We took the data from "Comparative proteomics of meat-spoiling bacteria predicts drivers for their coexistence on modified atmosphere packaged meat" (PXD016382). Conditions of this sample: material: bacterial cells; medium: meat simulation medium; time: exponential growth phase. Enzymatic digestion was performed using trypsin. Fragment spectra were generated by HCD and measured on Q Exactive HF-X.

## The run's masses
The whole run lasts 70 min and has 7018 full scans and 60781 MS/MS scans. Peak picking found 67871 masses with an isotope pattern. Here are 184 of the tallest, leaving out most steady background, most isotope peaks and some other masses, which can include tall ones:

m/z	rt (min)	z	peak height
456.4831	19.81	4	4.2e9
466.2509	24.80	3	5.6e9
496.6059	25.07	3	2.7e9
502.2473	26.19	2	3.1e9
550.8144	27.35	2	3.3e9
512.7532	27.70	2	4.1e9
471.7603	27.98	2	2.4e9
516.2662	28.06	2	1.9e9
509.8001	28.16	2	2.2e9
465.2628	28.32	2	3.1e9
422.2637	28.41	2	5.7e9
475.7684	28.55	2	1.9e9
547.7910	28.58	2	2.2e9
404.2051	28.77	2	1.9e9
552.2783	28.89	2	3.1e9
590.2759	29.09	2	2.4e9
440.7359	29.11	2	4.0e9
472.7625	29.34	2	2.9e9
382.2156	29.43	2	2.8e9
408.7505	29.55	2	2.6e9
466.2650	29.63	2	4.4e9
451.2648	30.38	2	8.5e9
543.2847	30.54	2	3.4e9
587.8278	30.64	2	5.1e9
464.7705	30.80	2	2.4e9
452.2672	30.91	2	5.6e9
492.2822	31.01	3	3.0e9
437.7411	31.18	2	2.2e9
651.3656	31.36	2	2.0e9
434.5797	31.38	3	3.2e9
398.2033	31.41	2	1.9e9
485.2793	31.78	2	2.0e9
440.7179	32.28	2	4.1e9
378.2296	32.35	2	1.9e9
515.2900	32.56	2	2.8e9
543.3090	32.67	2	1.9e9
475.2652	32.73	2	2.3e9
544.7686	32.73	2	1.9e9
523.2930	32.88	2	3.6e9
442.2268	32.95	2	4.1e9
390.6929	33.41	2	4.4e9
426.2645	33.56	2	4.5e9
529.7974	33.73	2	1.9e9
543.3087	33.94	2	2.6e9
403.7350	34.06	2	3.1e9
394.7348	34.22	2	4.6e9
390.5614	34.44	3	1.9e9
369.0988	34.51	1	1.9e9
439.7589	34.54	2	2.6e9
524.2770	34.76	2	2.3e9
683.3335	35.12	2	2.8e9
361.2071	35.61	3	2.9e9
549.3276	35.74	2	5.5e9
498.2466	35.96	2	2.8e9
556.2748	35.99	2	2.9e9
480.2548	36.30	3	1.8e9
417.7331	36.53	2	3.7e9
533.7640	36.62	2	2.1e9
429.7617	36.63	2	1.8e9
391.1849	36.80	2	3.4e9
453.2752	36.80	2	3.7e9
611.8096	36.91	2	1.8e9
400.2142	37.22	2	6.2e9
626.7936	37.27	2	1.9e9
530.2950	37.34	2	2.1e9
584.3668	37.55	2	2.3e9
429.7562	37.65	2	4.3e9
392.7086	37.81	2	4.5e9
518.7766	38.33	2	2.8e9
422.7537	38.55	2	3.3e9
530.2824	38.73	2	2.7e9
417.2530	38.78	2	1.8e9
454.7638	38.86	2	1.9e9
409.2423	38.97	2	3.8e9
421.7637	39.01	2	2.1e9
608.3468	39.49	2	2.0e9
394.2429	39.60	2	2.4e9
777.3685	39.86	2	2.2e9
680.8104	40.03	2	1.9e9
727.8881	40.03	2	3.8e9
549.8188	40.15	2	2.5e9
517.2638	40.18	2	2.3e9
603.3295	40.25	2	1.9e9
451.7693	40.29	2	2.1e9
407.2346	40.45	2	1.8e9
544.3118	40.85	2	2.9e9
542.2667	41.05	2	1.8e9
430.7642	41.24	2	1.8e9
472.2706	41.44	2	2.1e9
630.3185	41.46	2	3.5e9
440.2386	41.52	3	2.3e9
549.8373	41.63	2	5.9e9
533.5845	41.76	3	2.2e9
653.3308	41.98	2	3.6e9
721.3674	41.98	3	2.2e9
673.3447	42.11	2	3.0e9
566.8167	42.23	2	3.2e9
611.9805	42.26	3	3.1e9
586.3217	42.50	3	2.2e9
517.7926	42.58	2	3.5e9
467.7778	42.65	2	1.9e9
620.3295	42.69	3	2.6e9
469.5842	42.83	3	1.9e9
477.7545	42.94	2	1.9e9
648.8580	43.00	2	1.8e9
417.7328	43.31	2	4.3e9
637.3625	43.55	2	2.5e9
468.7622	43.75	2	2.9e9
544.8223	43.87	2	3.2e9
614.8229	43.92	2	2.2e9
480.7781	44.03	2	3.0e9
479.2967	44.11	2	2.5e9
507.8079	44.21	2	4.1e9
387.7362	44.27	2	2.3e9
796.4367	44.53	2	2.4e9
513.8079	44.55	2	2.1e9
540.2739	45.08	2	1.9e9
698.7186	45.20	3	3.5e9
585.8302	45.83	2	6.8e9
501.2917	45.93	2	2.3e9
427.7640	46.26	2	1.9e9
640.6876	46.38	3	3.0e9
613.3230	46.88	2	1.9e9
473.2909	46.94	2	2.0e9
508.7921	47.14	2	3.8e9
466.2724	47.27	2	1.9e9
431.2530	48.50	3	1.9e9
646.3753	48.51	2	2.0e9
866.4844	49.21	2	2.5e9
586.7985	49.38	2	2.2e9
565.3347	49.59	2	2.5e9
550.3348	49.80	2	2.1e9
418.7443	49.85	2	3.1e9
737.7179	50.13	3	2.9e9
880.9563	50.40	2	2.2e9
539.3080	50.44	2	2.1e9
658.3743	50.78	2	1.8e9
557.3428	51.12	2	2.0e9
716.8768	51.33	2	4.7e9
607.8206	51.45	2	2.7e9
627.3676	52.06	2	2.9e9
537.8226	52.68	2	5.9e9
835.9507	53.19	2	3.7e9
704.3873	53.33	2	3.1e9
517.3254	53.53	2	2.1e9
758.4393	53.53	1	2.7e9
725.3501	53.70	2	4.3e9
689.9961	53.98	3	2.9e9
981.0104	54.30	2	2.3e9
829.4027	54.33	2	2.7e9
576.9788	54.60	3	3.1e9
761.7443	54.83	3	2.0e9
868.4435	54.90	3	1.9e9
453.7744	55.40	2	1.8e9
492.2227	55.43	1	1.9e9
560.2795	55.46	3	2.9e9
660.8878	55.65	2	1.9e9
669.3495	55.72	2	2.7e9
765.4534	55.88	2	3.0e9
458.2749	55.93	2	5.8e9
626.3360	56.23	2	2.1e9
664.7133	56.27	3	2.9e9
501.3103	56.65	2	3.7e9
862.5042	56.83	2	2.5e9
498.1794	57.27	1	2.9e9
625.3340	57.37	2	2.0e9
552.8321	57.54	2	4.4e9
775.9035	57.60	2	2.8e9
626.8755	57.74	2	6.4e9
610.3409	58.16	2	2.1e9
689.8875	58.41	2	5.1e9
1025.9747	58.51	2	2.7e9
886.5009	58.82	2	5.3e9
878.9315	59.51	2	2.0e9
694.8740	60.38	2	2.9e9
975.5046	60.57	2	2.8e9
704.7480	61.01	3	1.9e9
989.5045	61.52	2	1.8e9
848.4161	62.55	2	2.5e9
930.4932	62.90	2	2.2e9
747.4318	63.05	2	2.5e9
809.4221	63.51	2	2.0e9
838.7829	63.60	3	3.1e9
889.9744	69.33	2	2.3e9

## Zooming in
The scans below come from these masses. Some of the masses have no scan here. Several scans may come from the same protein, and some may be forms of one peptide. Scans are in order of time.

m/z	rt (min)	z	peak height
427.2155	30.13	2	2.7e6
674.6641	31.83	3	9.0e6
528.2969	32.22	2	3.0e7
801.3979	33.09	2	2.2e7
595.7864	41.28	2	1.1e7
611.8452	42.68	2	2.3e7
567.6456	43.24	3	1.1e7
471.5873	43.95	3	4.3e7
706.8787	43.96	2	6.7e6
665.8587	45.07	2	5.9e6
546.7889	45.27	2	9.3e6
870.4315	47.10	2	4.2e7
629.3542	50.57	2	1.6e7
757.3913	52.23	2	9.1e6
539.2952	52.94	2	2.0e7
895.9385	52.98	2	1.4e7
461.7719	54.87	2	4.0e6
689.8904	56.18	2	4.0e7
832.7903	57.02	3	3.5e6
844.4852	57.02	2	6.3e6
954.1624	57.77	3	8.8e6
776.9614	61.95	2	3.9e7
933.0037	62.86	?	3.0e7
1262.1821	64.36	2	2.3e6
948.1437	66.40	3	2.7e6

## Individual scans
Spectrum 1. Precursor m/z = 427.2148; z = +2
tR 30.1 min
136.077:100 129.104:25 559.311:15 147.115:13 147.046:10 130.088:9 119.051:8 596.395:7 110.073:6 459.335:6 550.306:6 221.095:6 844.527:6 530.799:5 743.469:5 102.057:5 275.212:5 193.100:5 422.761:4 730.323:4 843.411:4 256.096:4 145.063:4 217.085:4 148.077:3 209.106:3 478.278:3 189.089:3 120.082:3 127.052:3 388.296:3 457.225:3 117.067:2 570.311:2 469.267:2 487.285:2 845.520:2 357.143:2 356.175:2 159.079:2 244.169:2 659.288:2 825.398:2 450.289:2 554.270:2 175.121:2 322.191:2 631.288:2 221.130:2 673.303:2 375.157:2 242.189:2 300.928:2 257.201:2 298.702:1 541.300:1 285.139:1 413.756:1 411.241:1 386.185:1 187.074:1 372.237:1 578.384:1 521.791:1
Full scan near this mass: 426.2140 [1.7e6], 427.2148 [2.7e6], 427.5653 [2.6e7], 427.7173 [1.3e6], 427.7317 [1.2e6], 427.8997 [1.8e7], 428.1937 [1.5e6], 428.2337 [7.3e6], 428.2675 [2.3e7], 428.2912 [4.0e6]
Best match: GEIYM(ox)PK, 90%
Source protein: DNA ligase (ligA, A0AB35G0Y7)
Peak labels: 129.104 = y1-H2O, 130.088 = y1-NH3, 136.077 = imm(Y), 147.115 = y1, 159.079 = a2, 187.074 = b2, 244.169 = y2, 554.270 = y4

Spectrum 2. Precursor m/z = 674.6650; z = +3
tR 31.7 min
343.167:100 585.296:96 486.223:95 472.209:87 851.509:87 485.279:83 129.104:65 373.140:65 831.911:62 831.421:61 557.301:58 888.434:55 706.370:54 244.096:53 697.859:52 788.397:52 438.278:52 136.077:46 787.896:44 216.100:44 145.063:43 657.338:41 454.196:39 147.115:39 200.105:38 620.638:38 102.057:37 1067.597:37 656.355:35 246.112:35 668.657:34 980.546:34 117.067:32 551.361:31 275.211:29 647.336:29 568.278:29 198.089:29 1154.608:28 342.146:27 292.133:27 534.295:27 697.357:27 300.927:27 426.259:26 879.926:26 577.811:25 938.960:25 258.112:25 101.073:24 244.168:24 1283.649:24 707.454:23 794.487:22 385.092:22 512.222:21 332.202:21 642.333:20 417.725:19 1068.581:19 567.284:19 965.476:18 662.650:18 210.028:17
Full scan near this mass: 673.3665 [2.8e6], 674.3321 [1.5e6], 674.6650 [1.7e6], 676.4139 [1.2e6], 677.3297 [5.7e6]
Best match: SGTNSYQESSEGSGVIYKK picked at isotope +1, 99%
Source protein: Trypsin-like peptidase domain-containing protein (KII88_08475, A0AB35G195)
Peak labels: 101.073 = imm(Q), 102.057 = imm(E), 117.067 = a2, 129.104 = y1-H2O, 136.077 = imm(Y), 145.063 = b2, 147.115 = y1, 246.112 = b3, 275.211 = y2, 342.146 = b4-H2O, 426.259 = y8^2, 438.278 = y3, 534.295 = y10^2, 551.361 = y4, 577.811 = y11^2, 642.333 = y12^2, 668.657 = p-NH3^3, 697.357 = y13-H2O^2, 697.859 = y13-NH3^2, 706.370 = y13^2, 707.454 = y6, 787.896 = y14^2, 788.397 = y14^2 isotope, 794.487 = y7, 831.421 = y15^2, 851.509 = y8, 879.926 = y16-NH3^2, 888.434 = y16^2, 938.960 = y17^2, 980.546 = y9, 1067.597 = y10, 1154.608 = y11, 1283.649 = y12

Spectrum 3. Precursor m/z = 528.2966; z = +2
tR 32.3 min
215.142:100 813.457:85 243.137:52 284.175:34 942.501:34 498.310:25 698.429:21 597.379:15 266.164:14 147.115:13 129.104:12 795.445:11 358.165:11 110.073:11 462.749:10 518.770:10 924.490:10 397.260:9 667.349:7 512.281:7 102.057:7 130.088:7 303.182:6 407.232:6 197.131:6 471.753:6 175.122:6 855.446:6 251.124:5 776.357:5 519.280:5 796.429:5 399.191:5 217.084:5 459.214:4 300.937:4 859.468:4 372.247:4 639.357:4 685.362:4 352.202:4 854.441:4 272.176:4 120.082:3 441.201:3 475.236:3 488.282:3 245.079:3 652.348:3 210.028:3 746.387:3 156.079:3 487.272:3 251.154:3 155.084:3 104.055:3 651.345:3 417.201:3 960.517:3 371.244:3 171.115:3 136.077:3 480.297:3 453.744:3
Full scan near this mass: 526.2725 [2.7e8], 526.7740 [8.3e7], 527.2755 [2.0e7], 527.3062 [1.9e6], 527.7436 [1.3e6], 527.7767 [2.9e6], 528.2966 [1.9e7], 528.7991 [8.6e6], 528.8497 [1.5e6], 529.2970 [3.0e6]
Best match: LEDTVTLHK, 99%
Source protein: DNA ligase (ligA, A0AB35G0Y7)
Peak labels: 102.057 = imm(E), 110.073 = imm(H), 129.104 = y1-H2O, 130.088 = y1-NH3, 147.115 = y1, 215.142 = a2, 217.084 = internal DT, 243.137 = b2, 245.079 = internal ED, 251.154 = internal LH, 266.164 = y2-H2O, 284.175 = y2, 352.202 = internal TLH, 358.165 = b3, 397.260 = y3, 407.232 = y7^2, 417.201 = internal DTVT, 441.201 = b4-H2O, 459.214 = b4, 462.749 = y8-H2O^2, 471.753 = y8^2, 480.297 = y4-H2O, 498.310 = y4, 597.379 = y5, 698.429 = y6, 795.445 = y7-H2O, 796.429 = y7-NH3, 813.457 = y7, 924.490 = y8-H2O, 942.501 = y8

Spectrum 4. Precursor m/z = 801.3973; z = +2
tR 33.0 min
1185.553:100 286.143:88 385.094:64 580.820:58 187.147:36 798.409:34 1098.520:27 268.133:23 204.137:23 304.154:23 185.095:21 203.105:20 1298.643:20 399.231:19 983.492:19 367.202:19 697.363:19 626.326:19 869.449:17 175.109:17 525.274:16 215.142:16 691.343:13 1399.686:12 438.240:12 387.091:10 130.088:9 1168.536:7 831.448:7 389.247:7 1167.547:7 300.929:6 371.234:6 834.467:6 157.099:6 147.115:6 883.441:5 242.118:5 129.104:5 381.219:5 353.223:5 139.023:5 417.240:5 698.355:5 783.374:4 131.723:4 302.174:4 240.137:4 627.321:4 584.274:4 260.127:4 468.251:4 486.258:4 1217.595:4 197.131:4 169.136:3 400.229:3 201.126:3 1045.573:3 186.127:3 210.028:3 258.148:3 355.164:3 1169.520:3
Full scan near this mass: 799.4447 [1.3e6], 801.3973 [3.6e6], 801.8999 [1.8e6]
Best match: TTTISDNATATSAYGK, 99%
Source protein: Trypsin-like peptidase domain-containing protein (KII88_08475, A0AB35G195)
Peak labels: 129.104 = y1-H2O, 130.088 = y1-NH3, 147.115 = y1, 175.109 = a2, 185.095 = b2-H2O, 186.127 = y2-H2O, 187.147 = internal TI-CO, 197.131 = internal TI-H2O, 201.126 = internal IS, 203.105 = b2, 204.137 = y2, 215.142 = internal TI, 242.118 = internal ATS-H2O, 260.127 = internal ATS, 286.143 = b3-H2O, 302.174 = internal TIS, 304.154 = b3, 367.202 = y3, 389.247 = a4, 399.231 = b4-H2O, 417.240 = b4, 438.240 = y4, 486.258 = b5-H2O, 525.274 = y5, 584.274 = y12-H2O^2, 626.326 = y6, 691.343 = y14-H2O^2, 697.363 = y7, 798.409 = y8, 869.449 = y9, 983.492 = y10, 1098.520 = y11, 1167.547 = y12-H2O, 1168.536 = y12-NH3, 1185.553 = y12, 1298.643 = y13, 1399.686 = y14

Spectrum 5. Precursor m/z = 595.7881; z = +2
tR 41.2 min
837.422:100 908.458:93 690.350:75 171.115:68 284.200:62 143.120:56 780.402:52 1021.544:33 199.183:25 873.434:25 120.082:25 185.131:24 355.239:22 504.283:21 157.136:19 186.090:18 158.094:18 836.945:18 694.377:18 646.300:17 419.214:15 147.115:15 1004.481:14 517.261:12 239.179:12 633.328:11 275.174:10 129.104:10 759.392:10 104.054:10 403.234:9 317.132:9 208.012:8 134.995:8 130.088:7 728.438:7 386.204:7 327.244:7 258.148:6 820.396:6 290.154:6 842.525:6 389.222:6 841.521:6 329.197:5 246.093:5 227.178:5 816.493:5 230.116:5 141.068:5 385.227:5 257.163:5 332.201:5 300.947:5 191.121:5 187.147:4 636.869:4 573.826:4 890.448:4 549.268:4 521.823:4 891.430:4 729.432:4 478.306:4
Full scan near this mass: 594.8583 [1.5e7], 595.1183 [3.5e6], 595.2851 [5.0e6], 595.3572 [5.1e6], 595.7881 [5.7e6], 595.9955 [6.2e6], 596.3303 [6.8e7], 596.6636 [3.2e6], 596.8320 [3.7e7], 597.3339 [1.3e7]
Best match: NAMNIEGMGPR picked at isotope +1, 90%
Source protein: DNA ligase (ligA, A0AB35G0Y7)
Peak labels: 104.054 = imm(M), 158.094 = a2, 186.090 = b2, 317.132 = b3, 329.197 = y3, 517.261 = y5, 646.300 = y6, 759.392 = y7, 873.434 = y8, 1004.481 = y9

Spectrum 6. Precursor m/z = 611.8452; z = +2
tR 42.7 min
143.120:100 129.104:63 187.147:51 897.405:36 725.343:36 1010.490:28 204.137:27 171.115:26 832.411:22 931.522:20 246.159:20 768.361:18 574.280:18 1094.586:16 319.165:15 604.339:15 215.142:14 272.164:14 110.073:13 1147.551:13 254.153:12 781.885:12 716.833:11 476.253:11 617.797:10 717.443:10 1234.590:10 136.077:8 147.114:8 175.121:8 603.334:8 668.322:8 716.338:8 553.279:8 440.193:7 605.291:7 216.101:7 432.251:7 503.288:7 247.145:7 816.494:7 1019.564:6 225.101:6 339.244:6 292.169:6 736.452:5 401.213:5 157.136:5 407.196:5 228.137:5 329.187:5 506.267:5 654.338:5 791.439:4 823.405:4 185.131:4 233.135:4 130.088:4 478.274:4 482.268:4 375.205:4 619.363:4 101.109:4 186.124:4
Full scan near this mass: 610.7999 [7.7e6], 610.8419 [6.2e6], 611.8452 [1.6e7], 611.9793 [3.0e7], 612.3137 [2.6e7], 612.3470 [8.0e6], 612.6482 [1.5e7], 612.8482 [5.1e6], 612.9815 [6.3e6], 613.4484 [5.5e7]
Best match: KYDVITAIDGK, 99%
Source protein: Trypsin-like peptidase domain-containing protein (KII88_08475, A0AB35G195)
Peak labels: 101.109 = a1, 129.104 = y1-H2O, 130.088 = y1-NH3, 136.077 = imm(Y), 147.114 = y1, 186.124 = y2-H2O, 204.137 = y2, 292.169 = b2, 319.165 = y3, 407.196 = b3, 432.251 = y4, 478.274 = a4, 503.288 = y5, 506.267 = b4, 603.334 = p-NH3^2, 604.339 = y6, 791.439 = b7, 816.494 = y8, 931.522 = y9, 1094.586 = y10
Probable second peptide in the scan: GITINTSHIEYETEAR (3+, m/z 611.98): 171.115 = b2, 175.121 = y1, 246.159 = y2, 272.164 = b3, 375.205 = y3, 476.253 = y4, 768.361 = y6, 897.405 = y7, 1010.490 = y8, 1147.551 = y9, 1234.590 = y10

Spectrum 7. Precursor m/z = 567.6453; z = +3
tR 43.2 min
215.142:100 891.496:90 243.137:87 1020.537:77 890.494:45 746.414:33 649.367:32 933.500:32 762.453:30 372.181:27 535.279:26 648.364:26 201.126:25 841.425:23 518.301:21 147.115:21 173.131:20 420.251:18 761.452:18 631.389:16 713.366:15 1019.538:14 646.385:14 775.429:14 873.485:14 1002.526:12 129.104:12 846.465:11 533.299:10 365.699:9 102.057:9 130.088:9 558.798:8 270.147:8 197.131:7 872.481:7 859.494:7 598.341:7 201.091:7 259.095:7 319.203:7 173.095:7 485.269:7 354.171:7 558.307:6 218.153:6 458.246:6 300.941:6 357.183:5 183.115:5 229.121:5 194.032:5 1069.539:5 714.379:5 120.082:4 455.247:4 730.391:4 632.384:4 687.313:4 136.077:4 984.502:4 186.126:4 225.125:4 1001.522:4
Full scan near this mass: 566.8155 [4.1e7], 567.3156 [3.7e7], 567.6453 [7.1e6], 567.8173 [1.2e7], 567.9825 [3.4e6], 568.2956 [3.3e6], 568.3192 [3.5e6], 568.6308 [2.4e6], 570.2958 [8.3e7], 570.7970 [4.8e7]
Best match: VNRLDDQLDLGNTVK picked at isotope +1, 99%
Source protein: DNA ligase (ligA, A0AB35G0Y7)
Peak labels: 129.104 = y1-H2O, 130.088 = y1-NH3, 147.115 = y1, 186.126 = a2, 357.183 = b6^2, 518.301 = y5, 535.279 = b9^2, 598.341 = b5, 631.389 = y6, 713.366 = b6, 746.414 = y7, 841.425 = b7, 859.494 = y8, 1069.539 = b9

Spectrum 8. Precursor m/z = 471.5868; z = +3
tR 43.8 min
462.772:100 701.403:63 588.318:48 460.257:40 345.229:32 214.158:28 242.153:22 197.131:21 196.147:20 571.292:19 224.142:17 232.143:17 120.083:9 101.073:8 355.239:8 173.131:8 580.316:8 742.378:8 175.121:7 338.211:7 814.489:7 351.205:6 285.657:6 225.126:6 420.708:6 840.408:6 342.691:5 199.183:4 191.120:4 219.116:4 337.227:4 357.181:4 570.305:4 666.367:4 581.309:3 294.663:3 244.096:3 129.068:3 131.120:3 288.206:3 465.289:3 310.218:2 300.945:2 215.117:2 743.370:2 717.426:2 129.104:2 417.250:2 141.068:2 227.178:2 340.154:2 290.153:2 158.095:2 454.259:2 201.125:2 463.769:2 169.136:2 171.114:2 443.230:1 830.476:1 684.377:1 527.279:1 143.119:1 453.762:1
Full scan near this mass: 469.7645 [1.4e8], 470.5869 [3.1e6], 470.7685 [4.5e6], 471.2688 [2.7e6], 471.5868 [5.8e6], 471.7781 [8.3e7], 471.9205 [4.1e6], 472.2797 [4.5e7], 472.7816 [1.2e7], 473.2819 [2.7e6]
Best match: FAALGLPTDTHNR, 90%
Source protein: DNA ligase (ligA, A0AB35G0Y7)
Peak labels: 120.083 = imm(F), 158.095 = y1-NH3, 175.121 = y1, 191.120 = a2, 219.116 = b2, 290.153 = b3, 420.708 = y7^2, 460.257 = b5, 527.279 = y4, 840.408 = y7
Probable second peptide in the scan: QLLQDLGR (2+, m/z 471.78): 232.143 = y2, 242.153 = b2, 345.229 = y3, 355.239 = b3, 588.318 = y5, 701.403 = y6, 814.489 = y7

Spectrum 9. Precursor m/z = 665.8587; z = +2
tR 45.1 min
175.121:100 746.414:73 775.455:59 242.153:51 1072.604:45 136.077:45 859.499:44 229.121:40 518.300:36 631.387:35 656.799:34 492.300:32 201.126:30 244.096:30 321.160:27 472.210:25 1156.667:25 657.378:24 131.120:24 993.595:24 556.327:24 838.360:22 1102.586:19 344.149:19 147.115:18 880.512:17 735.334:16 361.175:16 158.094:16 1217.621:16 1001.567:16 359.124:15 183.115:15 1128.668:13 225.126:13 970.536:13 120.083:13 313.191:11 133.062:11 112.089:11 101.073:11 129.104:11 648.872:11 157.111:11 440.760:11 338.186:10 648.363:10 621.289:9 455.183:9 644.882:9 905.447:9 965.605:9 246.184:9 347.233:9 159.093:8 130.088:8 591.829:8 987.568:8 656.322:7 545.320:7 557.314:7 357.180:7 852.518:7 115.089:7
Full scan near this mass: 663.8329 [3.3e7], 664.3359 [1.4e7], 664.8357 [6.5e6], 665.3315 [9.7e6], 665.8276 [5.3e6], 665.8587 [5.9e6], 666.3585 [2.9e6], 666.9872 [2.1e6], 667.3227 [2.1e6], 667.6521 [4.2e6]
Best match: LDDQLDLGNTVK, 90%
Source protein: DNA ligase (ligA, A0AB35G0Y7)
Peak labels: 101.073 = imm(Q), 129.104 = y1-H2O, 130.088 = y1-NH3, 147.115 = y1, 201.126 = a2, 229.121 = b2, 246.184 = y2, 344.149 = b3, 347.233 = y3, 357.180 = internal DQL, 359.124 = internal DDQ, 455.183 = b4-NH3, 472.210 = b4, 518.300 = y5, 631.387 = y6, 746.414 = y7, 859.499 = y8, 970.536 = y9-NH3, 987.568 = y9, 1102.586 = y10, 1217.621 = y11

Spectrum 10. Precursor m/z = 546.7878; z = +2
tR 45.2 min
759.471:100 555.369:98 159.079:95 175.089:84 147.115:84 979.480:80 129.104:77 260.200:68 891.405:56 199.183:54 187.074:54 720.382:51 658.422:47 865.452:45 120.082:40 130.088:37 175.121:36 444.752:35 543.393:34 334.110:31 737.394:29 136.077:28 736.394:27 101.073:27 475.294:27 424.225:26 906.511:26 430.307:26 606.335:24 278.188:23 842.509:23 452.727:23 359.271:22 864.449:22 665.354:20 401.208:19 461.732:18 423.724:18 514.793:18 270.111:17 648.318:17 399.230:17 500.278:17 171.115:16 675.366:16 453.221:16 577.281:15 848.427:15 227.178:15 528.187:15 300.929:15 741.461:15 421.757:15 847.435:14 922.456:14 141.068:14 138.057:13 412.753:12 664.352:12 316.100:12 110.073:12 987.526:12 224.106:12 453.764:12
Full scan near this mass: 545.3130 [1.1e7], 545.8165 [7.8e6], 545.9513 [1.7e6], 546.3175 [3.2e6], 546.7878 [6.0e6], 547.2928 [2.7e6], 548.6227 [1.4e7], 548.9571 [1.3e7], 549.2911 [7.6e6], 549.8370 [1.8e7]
Best match: DAM(ox)TDLAVLK, 90%
Source protein: Trypsin-like peptidase domain-containing protein (KII88_08475, A0AB35G195)
Peak labels: 129.104 = y1-H2O, 130.088 = y1-NH3, 147.115 = y1, 159.079 = a2, 187.074 = b2, 260.200 = y2, 270.111 = b3-CH4SO, 316.100 = b3-H2O, 334.110 = b3, 359.271 = y3, 399.230 = internal DLAV, 401.208 = internal TDLA, 430.307 = y4, 444.752 = y8-H2O^2, 514.793 = p-CH4SO^2, 543.393 = y5, 658.422 = y6, 741.461 = y7-H2O, 759.471 = y7, 842.509 = y8-CH4SO, 906.511 = y8

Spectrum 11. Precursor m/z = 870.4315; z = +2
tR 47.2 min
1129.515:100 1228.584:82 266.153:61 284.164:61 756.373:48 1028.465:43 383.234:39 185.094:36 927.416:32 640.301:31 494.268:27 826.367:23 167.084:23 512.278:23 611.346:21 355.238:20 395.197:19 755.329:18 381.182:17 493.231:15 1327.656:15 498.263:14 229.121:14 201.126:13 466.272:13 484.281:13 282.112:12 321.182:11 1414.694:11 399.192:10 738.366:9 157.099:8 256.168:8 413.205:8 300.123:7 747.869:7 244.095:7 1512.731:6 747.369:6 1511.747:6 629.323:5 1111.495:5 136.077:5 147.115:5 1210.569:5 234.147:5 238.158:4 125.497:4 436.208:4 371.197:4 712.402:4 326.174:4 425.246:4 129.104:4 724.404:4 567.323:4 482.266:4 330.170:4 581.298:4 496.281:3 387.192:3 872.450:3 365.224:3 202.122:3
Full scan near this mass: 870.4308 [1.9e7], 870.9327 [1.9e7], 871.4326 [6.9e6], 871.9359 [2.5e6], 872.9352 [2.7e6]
Best match: IDPSVVTTTADFGDSSK, 99%
Source protein: Trypsin-like peptidase domain-containing protein (KII88_08475, A0AB35G195)
Peak labels: 129.104 = y1-H2O, 147.115 = y1, 157.099 = internal PS-CO, 167.084 = internal PS-H2O, 185.094 = internal PS, 201.126 = a2, 229.121 = b2, 234.147 = y2, 266.153 = internal PSV-H2O, 282.112 = internal DPS-H2O, 284.164 = internal PSV, 300.123 = internal DPS, 321.182 = y3, 326.174 = b3, 383.234 = internal PSVV, 395.197 = b4-H2O, 399.192 = internal DPSV, 413.205 = b4, 436.208 = y4, 484.281 = a5, 493.231 = y5, 494.268 = b5-H2O, 512.278 = b5, 611.346 = b6, 640.301 = y6, 712.402 = b7, 747.369 = y15-H2O^2, 747.869 = y15-H2O^2 isotope, 755.329 = y7, 756.373 = y15^2, 826.367 = y8, 927.416 = y9, 1028.465 = y10, 1111.495 = y11-H2O, 1129.515 = y11, 1210.569 = y12-H2O, 1228.584 = y12, 1327.656 = y13, 1414.694 = y14, 1511.747 = y15

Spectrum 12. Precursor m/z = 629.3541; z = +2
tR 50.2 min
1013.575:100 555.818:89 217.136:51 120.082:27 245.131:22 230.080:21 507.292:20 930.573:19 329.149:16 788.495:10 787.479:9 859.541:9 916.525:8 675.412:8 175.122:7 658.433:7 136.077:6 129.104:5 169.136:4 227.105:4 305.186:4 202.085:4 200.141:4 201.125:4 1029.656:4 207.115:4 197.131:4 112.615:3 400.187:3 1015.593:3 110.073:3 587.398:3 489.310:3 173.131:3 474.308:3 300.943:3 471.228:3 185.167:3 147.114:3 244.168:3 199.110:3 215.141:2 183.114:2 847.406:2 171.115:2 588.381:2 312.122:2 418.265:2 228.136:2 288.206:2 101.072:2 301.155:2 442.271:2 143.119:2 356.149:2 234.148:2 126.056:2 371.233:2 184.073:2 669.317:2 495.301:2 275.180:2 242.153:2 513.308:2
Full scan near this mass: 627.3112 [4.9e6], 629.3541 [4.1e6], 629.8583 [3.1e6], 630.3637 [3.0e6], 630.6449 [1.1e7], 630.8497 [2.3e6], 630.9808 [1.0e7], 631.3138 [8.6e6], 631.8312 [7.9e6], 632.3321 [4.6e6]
Best match: FPPEEALTVVR, 99%
Source protein: DNA ligase (ligA, A0AB35G0Y7)
Peak labels: 120.082 = imm(F), 173.131 = internal TV-CO, 175.122 = y1, 183.114 = internal TV-H2O, 197.131 = internal LT-H2O, 199.110 = internal PE-CO, 201.125 = internal TV, 215.141 = internal LT, 217.136 = a2, 227.105 = internal PE, 245.131 = b2, 356.149 = internal PEE, 471.228 = b4, 474.308 = y4, 507.292 = y9^2, 555.818 = y10^2, 587.398 = y5, 658.433 = y6, 787.479 = y7, 916.525 = y8, 1013.575 = y9
Probable second peptide in the scan: NDVAALSVAIASK (2+, m/z 629.86): 147.114 = y1, 230.080 = b2, 234.148 = y2, 305.186 = y3, 329.149 = b3, 400.187 = b4, 489.310 = y5, 588.381 = y6, 675.412 = y7, 788.495 = y8, 930.573 = y10

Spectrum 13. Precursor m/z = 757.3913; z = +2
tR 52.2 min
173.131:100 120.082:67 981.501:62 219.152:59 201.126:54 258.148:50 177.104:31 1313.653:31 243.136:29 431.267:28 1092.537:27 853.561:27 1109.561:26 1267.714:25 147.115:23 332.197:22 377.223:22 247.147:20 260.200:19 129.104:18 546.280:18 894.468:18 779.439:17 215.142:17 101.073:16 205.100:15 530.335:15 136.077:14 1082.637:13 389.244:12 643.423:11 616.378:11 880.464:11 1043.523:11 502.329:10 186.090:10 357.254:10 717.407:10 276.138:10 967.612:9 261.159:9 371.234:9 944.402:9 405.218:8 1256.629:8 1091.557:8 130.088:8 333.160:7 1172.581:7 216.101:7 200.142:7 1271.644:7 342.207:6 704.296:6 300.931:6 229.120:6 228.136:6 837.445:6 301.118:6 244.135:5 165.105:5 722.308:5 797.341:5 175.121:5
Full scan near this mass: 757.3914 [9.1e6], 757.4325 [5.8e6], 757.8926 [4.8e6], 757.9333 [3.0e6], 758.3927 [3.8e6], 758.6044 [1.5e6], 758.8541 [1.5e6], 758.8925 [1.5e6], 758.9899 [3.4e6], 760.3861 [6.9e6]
Best match: SLGFQSDYNLELK, 99%
Source protein: DNA ligase (ligA, A0AB35G0Y7)
Peak labels: 101.073 = imm(Q), 120.082 = imm(F), 129.104 = y1-H2O, 130.088 = y1-NH3, 136.077 = imm(Y), 147.115 = y1, 173.131 = a2, 177.104 = internal GF-CO, 200.142 = internal NL-CO, 201.126 = b2, 205.100 = internal GF, 215.142 = internal LE-CO, 216.101 = internal QS, 228.136 = internal NL, 243.136 = internal LE, 258.148 = b3, 260.200 = y2, 276.138 = internal FQ, 333.160 = internal GFQ, 371.234 = y3-H2O, 377.223 = a4, 389.244 = y3, 405.218 = b4, 502.329 = y4, 546.280 = y9-H2O^2, 616.378 = y5, 779.439 = y6, 894.468 = y7, 981.501 = y8, 1091.557 = y9-H2O, 1092.537 = y9-NH3, 1109.561 = y9, 1256.629 = y10, 1313.653 = y11
Probable second peptide in the scan: FVGQDNPILVVANK (2+, m/z 757.43): 247.147 = b2, 261.159 = y2, 332.197 = y3, 431.267 = y4, 530.335 = y5, 643.423 = y6, 853.561 = y8, 967.612 = y9, 1082.637 = y10, 1267.714 = y12

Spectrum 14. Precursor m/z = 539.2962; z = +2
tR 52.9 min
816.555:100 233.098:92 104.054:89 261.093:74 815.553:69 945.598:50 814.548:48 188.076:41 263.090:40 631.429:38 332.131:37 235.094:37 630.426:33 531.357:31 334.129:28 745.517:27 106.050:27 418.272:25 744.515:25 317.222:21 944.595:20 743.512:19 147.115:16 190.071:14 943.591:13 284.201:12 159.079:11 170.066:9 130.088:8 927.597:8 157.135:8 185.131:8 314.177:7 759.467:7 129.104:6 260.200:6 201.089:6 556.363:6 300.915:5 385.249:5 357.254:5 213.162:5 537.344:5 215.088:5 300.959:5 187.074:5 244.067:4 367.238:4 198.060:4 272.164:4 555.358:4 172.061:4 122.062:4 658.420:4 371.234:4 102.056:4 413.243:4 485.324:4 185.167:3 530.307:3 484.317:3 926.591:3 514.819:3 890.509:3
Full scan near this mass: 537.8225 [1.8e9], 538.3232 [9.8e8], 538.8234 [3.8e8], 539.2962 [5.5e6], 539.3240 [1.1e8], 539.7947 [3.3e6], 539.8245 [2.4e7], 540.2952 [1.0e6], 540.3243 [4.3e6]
Best match: DAMTDLAVLK picked at isotope +1, 70%
Source protein: Trypsin-like peptidase domain-containing protein (KII88_08475, A0AB35G195), if the peptide is right
Peak labels: 104.054 = imm(M), 129.104 = y1-H2O, 130.088 = y1-NH3, 147.115 = y1, 159.079 = a2, 187.074 = b2, 260.200 = y2, 371.234 = y7-H2O^2, 658.420 = y6, 759.467 = y7, 890.509 = y8

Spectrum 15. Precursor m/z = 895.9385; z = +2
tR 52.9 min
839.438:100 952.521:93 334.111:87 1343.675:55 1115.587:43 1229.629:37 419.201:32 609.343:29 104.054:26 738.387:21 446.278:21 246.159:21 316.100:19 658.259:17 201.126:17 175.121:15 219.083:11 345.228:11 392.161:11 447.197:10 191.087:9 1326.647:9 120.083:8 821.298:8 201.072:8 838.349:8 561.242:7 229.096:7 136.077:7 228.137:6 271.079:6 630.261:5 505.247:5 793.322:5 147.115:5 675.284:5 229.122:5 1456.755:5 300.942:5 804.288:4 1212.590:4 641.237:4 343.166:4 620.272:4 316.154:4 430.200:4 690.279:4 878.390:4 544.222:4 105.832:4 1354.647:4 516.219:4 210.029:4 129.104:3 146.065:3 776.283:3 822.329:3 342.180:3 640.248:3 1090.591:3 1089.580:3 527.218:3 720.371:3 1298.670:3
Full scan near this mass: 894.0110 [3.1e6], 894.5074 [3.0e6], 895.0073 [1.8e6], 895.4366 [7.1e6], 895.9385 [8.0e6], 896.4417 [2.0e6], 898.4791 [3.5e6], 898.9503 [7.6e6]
Best match: MSDINNYITEYTVAR picked at isotope +1, 99%
Source protein: DNA ligase (ligA, A0AB35G0Y7)
Peak labels: 104.054 = imm(M), 136.077 = imm(Y), 175.121 = y1, 191.087 = a2, 201.072 = b2-H2O, 201.126 = internal TV, 219.083 = b2, 228.137 = internal IN, 229.096 = internal NN, 229.122 = internal DI, 246.159 = y2, 316.100 = b3-H2O, 316.154 = internal SDI, 334.111 = b3, 342.180 = internal INN, 343.166 = internal DIN, 345.228 = y3, 392.161 = internal NNY, 419.201 = a4, 430.200 = internal SDIN, 446.278 = y4, 447.197 = b4, 505.247 = internal INNY, 561.242 = b5, 609.343 = y5, 658.259 = b6-NH3, 675.284 = b6, 720.371 = y6-H2O, 738.387 = y6, 838.349 = b7, 839.438 = y7, 952.521 = y8, 1115.587 = y9, 1229.629 = y10, 1326.647 = y11-NH3, 1343.675 = y11, 1456.755 = y12

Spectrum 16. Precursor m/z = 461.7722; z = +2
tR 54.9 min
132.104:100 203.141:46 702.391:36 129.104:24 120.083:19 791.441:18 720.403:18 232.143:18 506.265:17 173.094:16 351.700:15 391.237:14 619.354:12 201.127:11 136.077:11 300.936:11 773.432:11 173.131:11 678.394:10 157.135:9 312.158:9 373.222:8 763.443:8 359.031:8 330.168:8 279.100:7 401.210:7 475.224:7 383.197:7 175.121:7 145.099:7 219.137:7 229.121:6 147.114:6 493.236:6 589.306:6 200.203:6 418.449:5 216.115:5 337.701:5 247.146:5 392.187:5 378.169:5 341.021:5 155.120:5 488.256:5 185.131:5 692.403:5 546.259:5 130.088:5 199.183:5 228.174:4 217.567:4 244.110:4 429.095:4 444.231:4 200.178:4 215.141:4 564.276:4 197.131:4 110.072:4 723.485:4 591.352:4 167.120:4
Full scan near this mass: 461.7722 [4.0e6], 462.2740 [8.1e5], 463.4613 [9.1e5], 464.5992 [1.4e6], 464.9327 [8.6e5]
Compared with scan 6, the neutral mass is about 300.15 Da lighter. The peaks in common include that scan's b4 and b7. Shifted by that mass: scan 6's y4 to 132.104 (y1 here), y5 to 203.141 (y2 here).
Best match: KYDVITAI, 95%
Source protein: Trypsin-like peptidase domain-containing protein (KII88_08475, A0AB35G195)
Peak labels: 132.104 = y1, 136.077 = imm(Y), 145.099 = internal TA-CO, 173.094 = internal TA, 185.131 = y2-H2O, 197.131 = internal IT-H2O, 203.141 = y2, 215.141 = internal IT, 279.100 = internal YD, 351.700 = b6-H2O^2, 378.169 = internal YDV, 488.256 = b4-H2O, 506.265 = b4, 619.354 = b5, 692.403 = a6, 702.391 = b6-H2O, 720.403 = b6, 763.443 = a7, 773.432 = b7-H2O, 791.441 = b7

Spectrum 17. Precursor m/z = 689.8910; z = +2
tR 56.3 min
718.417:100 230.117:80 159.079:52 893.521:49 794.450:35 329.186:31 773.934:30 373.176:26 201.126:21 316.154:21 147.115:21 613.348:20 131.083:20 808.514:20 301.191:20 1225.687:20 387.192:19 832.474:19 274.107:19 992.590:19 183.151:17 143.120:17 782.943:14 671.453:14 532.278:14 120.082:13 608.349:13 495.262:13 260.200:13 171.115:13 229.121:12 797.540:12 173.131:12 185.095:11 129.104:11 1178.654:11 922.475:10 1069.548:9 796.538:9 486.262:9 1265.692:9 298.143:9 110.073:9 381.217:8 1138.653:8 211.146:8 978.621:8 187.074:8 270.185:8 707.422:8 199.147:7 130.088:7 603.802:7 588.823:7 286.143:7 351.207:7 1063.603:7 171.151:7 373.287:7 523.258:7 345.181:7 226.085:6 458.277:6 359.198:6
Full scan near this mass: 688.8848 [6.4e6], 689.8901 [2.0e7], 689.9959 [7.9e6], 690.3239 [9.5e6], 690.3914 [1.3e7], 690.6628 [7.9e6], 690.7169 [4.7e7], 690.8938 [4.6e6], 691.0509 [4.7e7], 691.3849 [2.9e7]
Best match: ISDAVVSVLNFSK, 99%
Source protein: Trypsin-like peptidase domain-containing protein (KII88_08475, A0AB35G195)
Peak labels: 120.082 = imm(F), 129.104 = y1-H2O, 130.088 = y1-NH3, 147.115 = y1, 173.131 = a2, 201.126 = b2, 270.185 = internal AVV, 274.107 = internal SDA, 286.143 = internal DAV, 298.143 = b3-H2O, 316.154 = b3, 359.198 = a4, 373.176 = internal SDAV, 381.217 = y3, 387.192 = b4, 486.262 = b5, 495.262 = y4, 608.349 = y5, 707.422 = y6, 794.450 = y7, 893.521 = y8, 992.590 = y9, 1178.654 = y11, 1265.692 = y12
Probable second peptide in the scan: ENGEDVFAHFSAIQGDGFK (3+, m/z 689.99): 351.207 = y3, 523.258 = y5, 922.475 = y9, 1069.548 = y10

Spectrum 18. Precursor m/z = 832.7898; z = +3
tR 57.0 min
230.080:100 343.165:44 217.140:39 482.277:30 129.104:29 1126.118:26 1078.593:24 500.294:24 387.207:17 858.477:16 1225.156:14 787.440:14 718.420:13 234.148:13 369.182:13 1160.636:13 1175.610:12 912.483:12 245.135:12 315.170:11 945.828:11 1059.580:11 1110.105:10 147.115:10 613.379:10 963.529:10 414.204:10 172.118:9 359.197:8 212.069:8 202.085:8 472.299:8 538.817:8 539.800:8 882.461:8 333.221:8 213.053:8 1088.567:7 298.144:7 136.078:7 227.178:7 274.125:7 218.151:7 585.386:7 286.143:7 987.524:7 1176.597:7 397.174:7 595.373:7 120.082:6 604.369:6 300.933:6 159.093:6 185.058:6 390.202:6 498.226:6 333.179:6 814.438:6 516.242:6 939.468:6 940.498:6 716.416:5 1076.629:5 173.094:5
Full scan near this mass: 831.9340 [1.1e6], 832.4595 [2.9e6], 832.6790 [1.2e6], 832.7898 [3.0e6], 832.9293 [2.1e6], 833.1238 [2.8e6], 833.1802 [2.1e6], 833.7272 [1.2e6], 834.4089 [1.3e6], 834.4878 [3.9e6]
Best match: MLPELRPIEQLSTEAAQQEIAK picked at isotope +1, 90%
Source protein: DNA ligase (ligA, A0AB35G0Y7)
Peak labels: 129.104 = y1-H2O, 147.115 = y1, 217.140 = a2, 218.151 = y2, 245.135 = b2, 787.440 = y7, 858.477 = y8, 987.524 = y9, 1088.567 = y10, 1126.118 = y20^2, 1175.610 = y11

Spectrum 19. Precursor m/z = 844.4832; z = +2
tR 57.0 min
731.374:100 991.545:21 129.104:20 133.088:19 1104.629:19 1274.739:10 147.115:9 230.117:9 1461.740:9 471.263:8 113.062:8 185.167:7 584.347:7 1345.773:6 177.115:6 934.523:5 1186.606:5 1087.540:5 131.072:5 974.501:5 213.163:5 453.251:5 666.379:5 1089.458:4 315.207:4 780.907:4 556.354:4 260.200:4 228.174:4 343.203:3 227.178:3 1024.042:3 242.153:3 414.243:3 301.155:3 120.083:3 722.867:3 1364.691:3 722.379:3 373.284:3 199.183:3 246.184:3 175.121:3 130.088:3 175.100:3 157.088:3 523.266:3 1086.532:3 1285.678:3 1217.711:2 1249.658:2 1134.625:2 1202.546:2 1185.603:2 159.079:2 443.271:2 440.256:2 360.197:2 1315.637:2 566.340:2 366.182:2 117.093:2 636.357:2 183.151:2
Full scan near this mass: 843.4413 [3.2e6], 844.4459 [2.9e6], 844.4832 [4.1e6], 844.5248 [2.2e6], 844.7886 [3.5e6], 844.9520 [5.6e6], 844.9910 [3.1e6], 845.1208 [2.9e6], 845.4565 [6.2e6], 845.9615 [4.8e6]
Best match: TGAIAGIIGGGAILYGQR, 99%
Source protein: Trypsin-like peptidase domain-containing protein (KII88_08475, A0AB35G195)
Peak labels: 159.079 = b2, 175.121 = y1, 230.117 = b3, 242.153 = internal GAI, 315.207 = a4, 343.203 = b4, 414.243 = b5, 453.251 = b6-H2O, 471.263 = b6, 523.266 = y4, 556.354 = a7, 566.340 = b7-H2O, 584.347 = b7, 636.357 = y5, 934.523 = y9, 991.545 = y10, 1104.629 = y11, 1217.711 = y12, 1274.739 = y13, 1345.773 = y14

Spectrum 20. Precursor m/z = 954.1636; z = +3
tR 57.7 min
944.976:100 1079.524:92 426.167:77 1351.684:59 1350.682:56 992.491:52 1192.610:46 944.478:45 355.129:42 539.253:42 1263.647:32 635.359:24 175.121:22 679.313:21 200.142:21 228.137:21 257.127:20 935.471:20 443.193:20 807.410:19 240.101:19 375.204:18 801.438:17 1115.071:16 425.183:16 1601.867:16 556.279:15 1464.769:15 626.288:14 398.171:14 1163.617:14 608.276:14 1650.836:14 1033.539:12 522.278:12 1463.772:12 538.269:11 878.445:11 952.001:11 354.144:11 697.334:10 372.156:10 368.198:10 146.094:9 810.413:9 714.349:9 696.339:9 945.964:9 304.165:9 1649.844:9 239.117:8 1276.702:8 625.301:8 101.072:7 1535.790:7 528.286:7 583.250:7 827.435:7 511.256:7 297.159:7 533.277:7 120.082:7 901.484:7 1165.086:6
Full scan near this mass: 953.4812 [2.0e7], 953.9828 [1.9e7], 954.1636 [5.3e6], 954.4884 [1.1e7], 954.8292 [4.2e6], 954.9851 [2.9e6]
Best match: NLSAFVYYTAEPDILGSTTQSDALKR, 90%
Source protein: DNA ligase (ligA, A0AB35G0Y7)
Peak labels: 101.072 = imm(Q), 120.082 = imm(F), 175.121 = y1, 200.142 = a2, 228.137 = b2, 297.159 = b3-H2O, 368.198 = b4-H2O, 533.277 = b5, 801.438 = y15^2, 901.484 = y17^2, 952.001 = y18^2, 1033.539 = y19^2, 1115.071 = y20^2, 1163.617 = y11, 1276.702 = y12, 1601.867 = y15
Probable second peptide in the scan: QQDALSALSGGAGDLFAER (2+, m/z 953.48): 257.127 = b2, 304.165 = y2, 372.156 = b3, 375.204 = y3, 443.193 = b4, 522.278 = y4, 556.279 = b5, 635.359 = y5, 714.349 = b7, 807.410 = y7, 827.435 = b8, 878.445 = y8, 935.471 = y9, 992.491 = y10, 1079.524 = y11, 1192.610 = y12, 1263.647 = y13, 1350.682 = y14, 1463.772 = y15, 1649.844 = y17

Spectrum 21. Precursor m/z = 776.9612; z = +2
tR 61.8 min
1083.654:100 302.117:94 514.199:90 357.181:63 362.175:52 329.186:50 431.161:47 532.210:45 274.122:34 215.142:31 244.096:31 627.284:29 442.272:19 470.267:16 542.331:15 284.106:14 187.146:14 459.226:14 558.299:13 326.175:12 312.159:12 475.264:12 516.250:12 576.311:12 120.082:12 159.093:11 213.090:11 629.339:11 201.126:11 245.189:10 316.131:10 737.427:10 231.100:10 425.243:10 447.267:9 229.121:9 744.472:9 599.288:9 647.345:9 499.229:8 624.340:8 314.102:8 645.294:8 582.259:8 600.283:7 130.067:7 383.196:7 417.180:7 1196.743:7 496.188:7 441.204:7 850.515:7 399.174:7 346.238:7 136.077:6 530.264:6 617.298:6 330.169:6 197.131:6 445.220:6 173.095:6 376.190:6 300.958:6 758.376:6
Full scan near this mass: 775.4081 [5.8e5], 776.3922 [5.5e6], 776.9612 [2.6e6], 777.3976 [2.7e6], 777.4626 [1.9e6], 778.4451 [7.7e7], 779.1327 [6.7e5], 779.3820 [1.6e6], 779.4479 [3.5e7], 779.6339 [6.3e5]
Best match: AGDIIPEIGQVILSK, 90%
Source protein: DNA ligase (ligA, A0AB35G0Y7)
Peak labels: 244.096 = b3, 329.186 = a4, 357.181 = b4, 442.272 = a5, 470.267 = b5, 542.331 = y10^2, 624.340 = internal PEIGQV, 744.472 = y7, 1083.654 = y10, 1196.743 = y11

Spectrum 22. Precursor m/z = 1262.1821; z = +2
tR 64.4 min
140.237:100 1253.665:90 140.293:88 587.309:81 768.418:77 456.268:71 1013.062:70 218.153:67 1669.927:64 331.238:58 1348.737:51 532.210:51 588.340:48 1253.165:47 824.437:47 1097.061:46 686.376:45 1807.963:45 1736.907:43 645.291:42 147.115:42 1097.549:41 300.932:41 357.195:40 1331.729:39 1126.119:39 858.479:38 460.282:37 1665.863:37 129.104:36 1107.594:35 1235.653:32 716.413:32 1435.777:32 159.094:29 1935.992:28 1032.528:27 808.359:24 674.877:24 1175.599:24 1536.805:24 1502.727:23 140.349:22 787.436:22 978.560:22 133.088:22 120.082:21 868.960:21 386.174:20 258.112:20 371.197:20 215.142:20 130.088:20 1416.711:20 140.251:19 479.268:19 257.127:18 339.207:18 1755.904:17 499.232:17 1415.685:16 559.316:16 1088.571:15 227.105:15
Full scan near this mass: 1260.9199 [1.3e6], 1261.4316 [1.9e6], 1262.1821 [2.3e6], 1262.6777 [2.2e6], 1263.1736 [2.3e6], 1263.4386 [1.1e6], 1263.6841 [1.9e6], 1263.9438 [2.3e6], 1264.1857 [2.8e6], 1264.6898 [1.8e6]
Best match: (fo)-MLPELRPIEQLSTEAAQQEIAK, 75%
Source protein: DNA ligase (ligA, A0AB35G0Y7), if the peptide is right
Peak labels: 129.104 = y1-H2O, 130.088 = y1-NH3, 147.115 = y1, 218.153 = y2, 227.105 = internal PE, 257.127 = internal QQ, 258.112 = internal EQ, 331.238 = y3, 371.197 = internal IEQ, 386.174 = internal QQE, 460.282 = y4, 499.232 = b4, 588.340 = y5, 674.877 = b11^2, 716.413 = y6, 768.418 = b6, 787.436 = y7, 824.437 = b14-H2O^2, 858.479 = y8, 868.960 = b15^2, 978.560 = b8, 1013.062 = y18^2, 1032.528 = b18^2, 1088.571 = y10, 1097.061 = b19^2, 1107.594 = b9, 1126.119 = y20^2, 1175.599 = y11, 1235.653 = b10, 1253.165 = p-H2O^2, 1253.665 = p-NH3^2, 1331.729 = b11-NH3, 1348.737 = b11, 1435.777 = b12, 1536.805 = b13, 1665.863 = b14, 1736.907 = b15, 1755.904 = y16, 1807.963 = b16, 1935.992 = b17

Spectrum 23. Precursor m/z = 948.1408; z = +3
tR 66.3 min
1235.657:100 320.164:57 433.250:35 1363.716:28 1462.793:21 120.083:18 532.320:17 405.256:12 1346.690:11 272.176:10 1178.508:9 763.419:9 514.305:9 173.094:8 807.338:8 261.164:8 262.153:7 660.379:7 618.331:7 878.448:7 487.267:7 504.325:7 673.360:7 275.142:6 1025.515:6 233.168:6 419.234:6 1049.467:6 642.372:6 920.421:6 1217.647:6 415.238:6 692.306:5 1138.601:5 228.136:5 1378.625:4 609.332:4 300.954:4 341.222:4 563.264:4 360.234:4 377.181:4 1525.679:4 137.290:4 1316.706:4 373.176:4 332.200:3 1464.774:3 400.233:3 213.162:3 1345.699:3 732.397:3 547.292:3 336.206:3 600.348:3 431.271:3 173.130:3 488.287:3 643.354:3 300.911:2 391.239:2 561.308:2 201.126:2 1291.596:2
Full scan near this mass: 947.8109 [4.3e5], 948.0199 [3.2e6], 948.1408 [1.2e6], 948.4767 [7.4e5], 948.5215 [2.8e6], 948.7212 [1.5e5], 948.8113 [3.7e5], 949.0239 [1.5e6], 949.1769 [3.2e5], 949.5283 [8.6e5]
Best match: VVHPAPMLSLGDVFSLEELDEWDSR picked at isotope +1, 99%
Source protein: DNA ligase (ligA, A0AB35G0Y7)
Peak labels: 120.083 = imm(F), 262.153 = y2, 336.206 = b3, 373.176 = internal SLGD, 377.181 = y3, 563.264 = y4, 609.332 = b12^2, 692.306 = y5, 732.397 = b7, 807.338 = y6, 920.421 = y7, 1049.467 = y8, 1178.508 = y9, 1217.647 = b12, 1291.596 = y10, 1316.706 = b13, 1378.625 = y11, 1525.679 = y12

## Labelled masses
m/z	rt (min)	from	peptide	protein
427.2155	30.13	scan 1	GEIYM(ox)PK	ligA
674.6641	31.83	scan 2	SGTNSYQESSEGSGVIYKK picked at isotope +1	Trypsin-like peptidase domain-containing protein (A0AB35G195)
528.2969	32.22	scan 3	LEDTVTLHK	ligA
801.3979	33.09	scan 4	TTTISDNATATSAYGK	Trypsin-like peptidase domain-containing protein (A0AB35G195)
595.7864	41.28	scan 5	NAMNIEGMGPR picked at isotope +1	ligA
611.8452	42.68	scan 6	KYDVITAIDGK	Trypsin-like peptidase domain-containing protein (A0AB35G195)
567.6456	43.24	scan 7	VNRLDDQLDLGNTVK picked at isotope +1	ligA
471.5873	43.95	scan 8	FAALGLPTDTHNR	ligA
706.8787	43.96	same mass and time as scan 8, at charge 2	FAALGLPTDTHNR	ligA
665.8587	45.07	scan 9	LDDQLDLGNTVK	ligA
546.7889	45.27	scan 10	DAM(ox)TDLAVLK	Trypsin-like peptidase domain-containing protein (A0AB35G195)
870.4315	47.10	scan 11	IDPSVVTTTADFGDSSK	Trypsin-like peptidase domain-containing protein (A0AB35G195)
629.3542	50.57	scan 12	FPPEEALTVVR	ligA
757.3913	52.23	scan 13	SLGFQSDYNLELK	ligA
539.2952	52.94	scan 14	DAMTDLAVLK picked at isotope +1 (uncertain)	Trypsin-like peptidase domain-containing protein (A0AB35G195), if the peptide is right
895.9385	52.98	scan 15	MSDINNYITEYTVAR picked at isotope +1	ligA
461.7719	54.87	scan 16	KYDVITAI	Trypsin-like peptidase domain-containing protein (A0AB35G195)
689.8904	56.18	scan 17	ISDAVVSVLNFSK	Trypsin-like peptidase domain-containing protein (A0AB35G195)
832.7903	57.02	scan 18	MLPELRPIEQLSTEAAQQEIAK picked at isotope +1	ligA
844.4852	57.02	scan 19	TGAIAGIIGGGAILYGQR	Trypsin-like peptidase domain-containing protein (A0AB35G195)
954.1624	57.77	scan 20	NLSAFVYYTAEPDILGSTTQSDALKR	ligA
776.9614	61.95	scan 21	AGDIIPEIGQVILSK	ligA
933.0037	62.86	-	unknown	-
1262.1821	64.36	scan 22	(fo)-MLPELRPIEQLSTEAAQQEIAK (uncertain)	ligA, if the peptide is right
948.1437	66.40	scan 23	VVHPAPMLSLGDVFSLEELDEWDSR picked at isotope +1	ligA

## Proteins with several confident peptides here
- Scans 1, 3, 5, 7, 8, 9, 12, 13, 15, 18, 20, 21 and 23: 13 peptides of DNA ligase (ligA, A0AB35G0Y7). These scans cover residues 1-22, 86-110, 114-126, 180-186, 227-265, 270-284, 298-312, 322-332, 378-401 and 453-463 of its 681 residues. Scan 22 may belong here too.
- Scans 2, 4, 6, 10, 11, 16, 17 and 19: 8 peptides of Trypsin-like peptidase domain-containing protein (KII88_08475, A0AB35G195). These scans cover residues 12-29, 48-95, 133-159 and 325-335 of its 379 residues. Scan 14 may belong here too.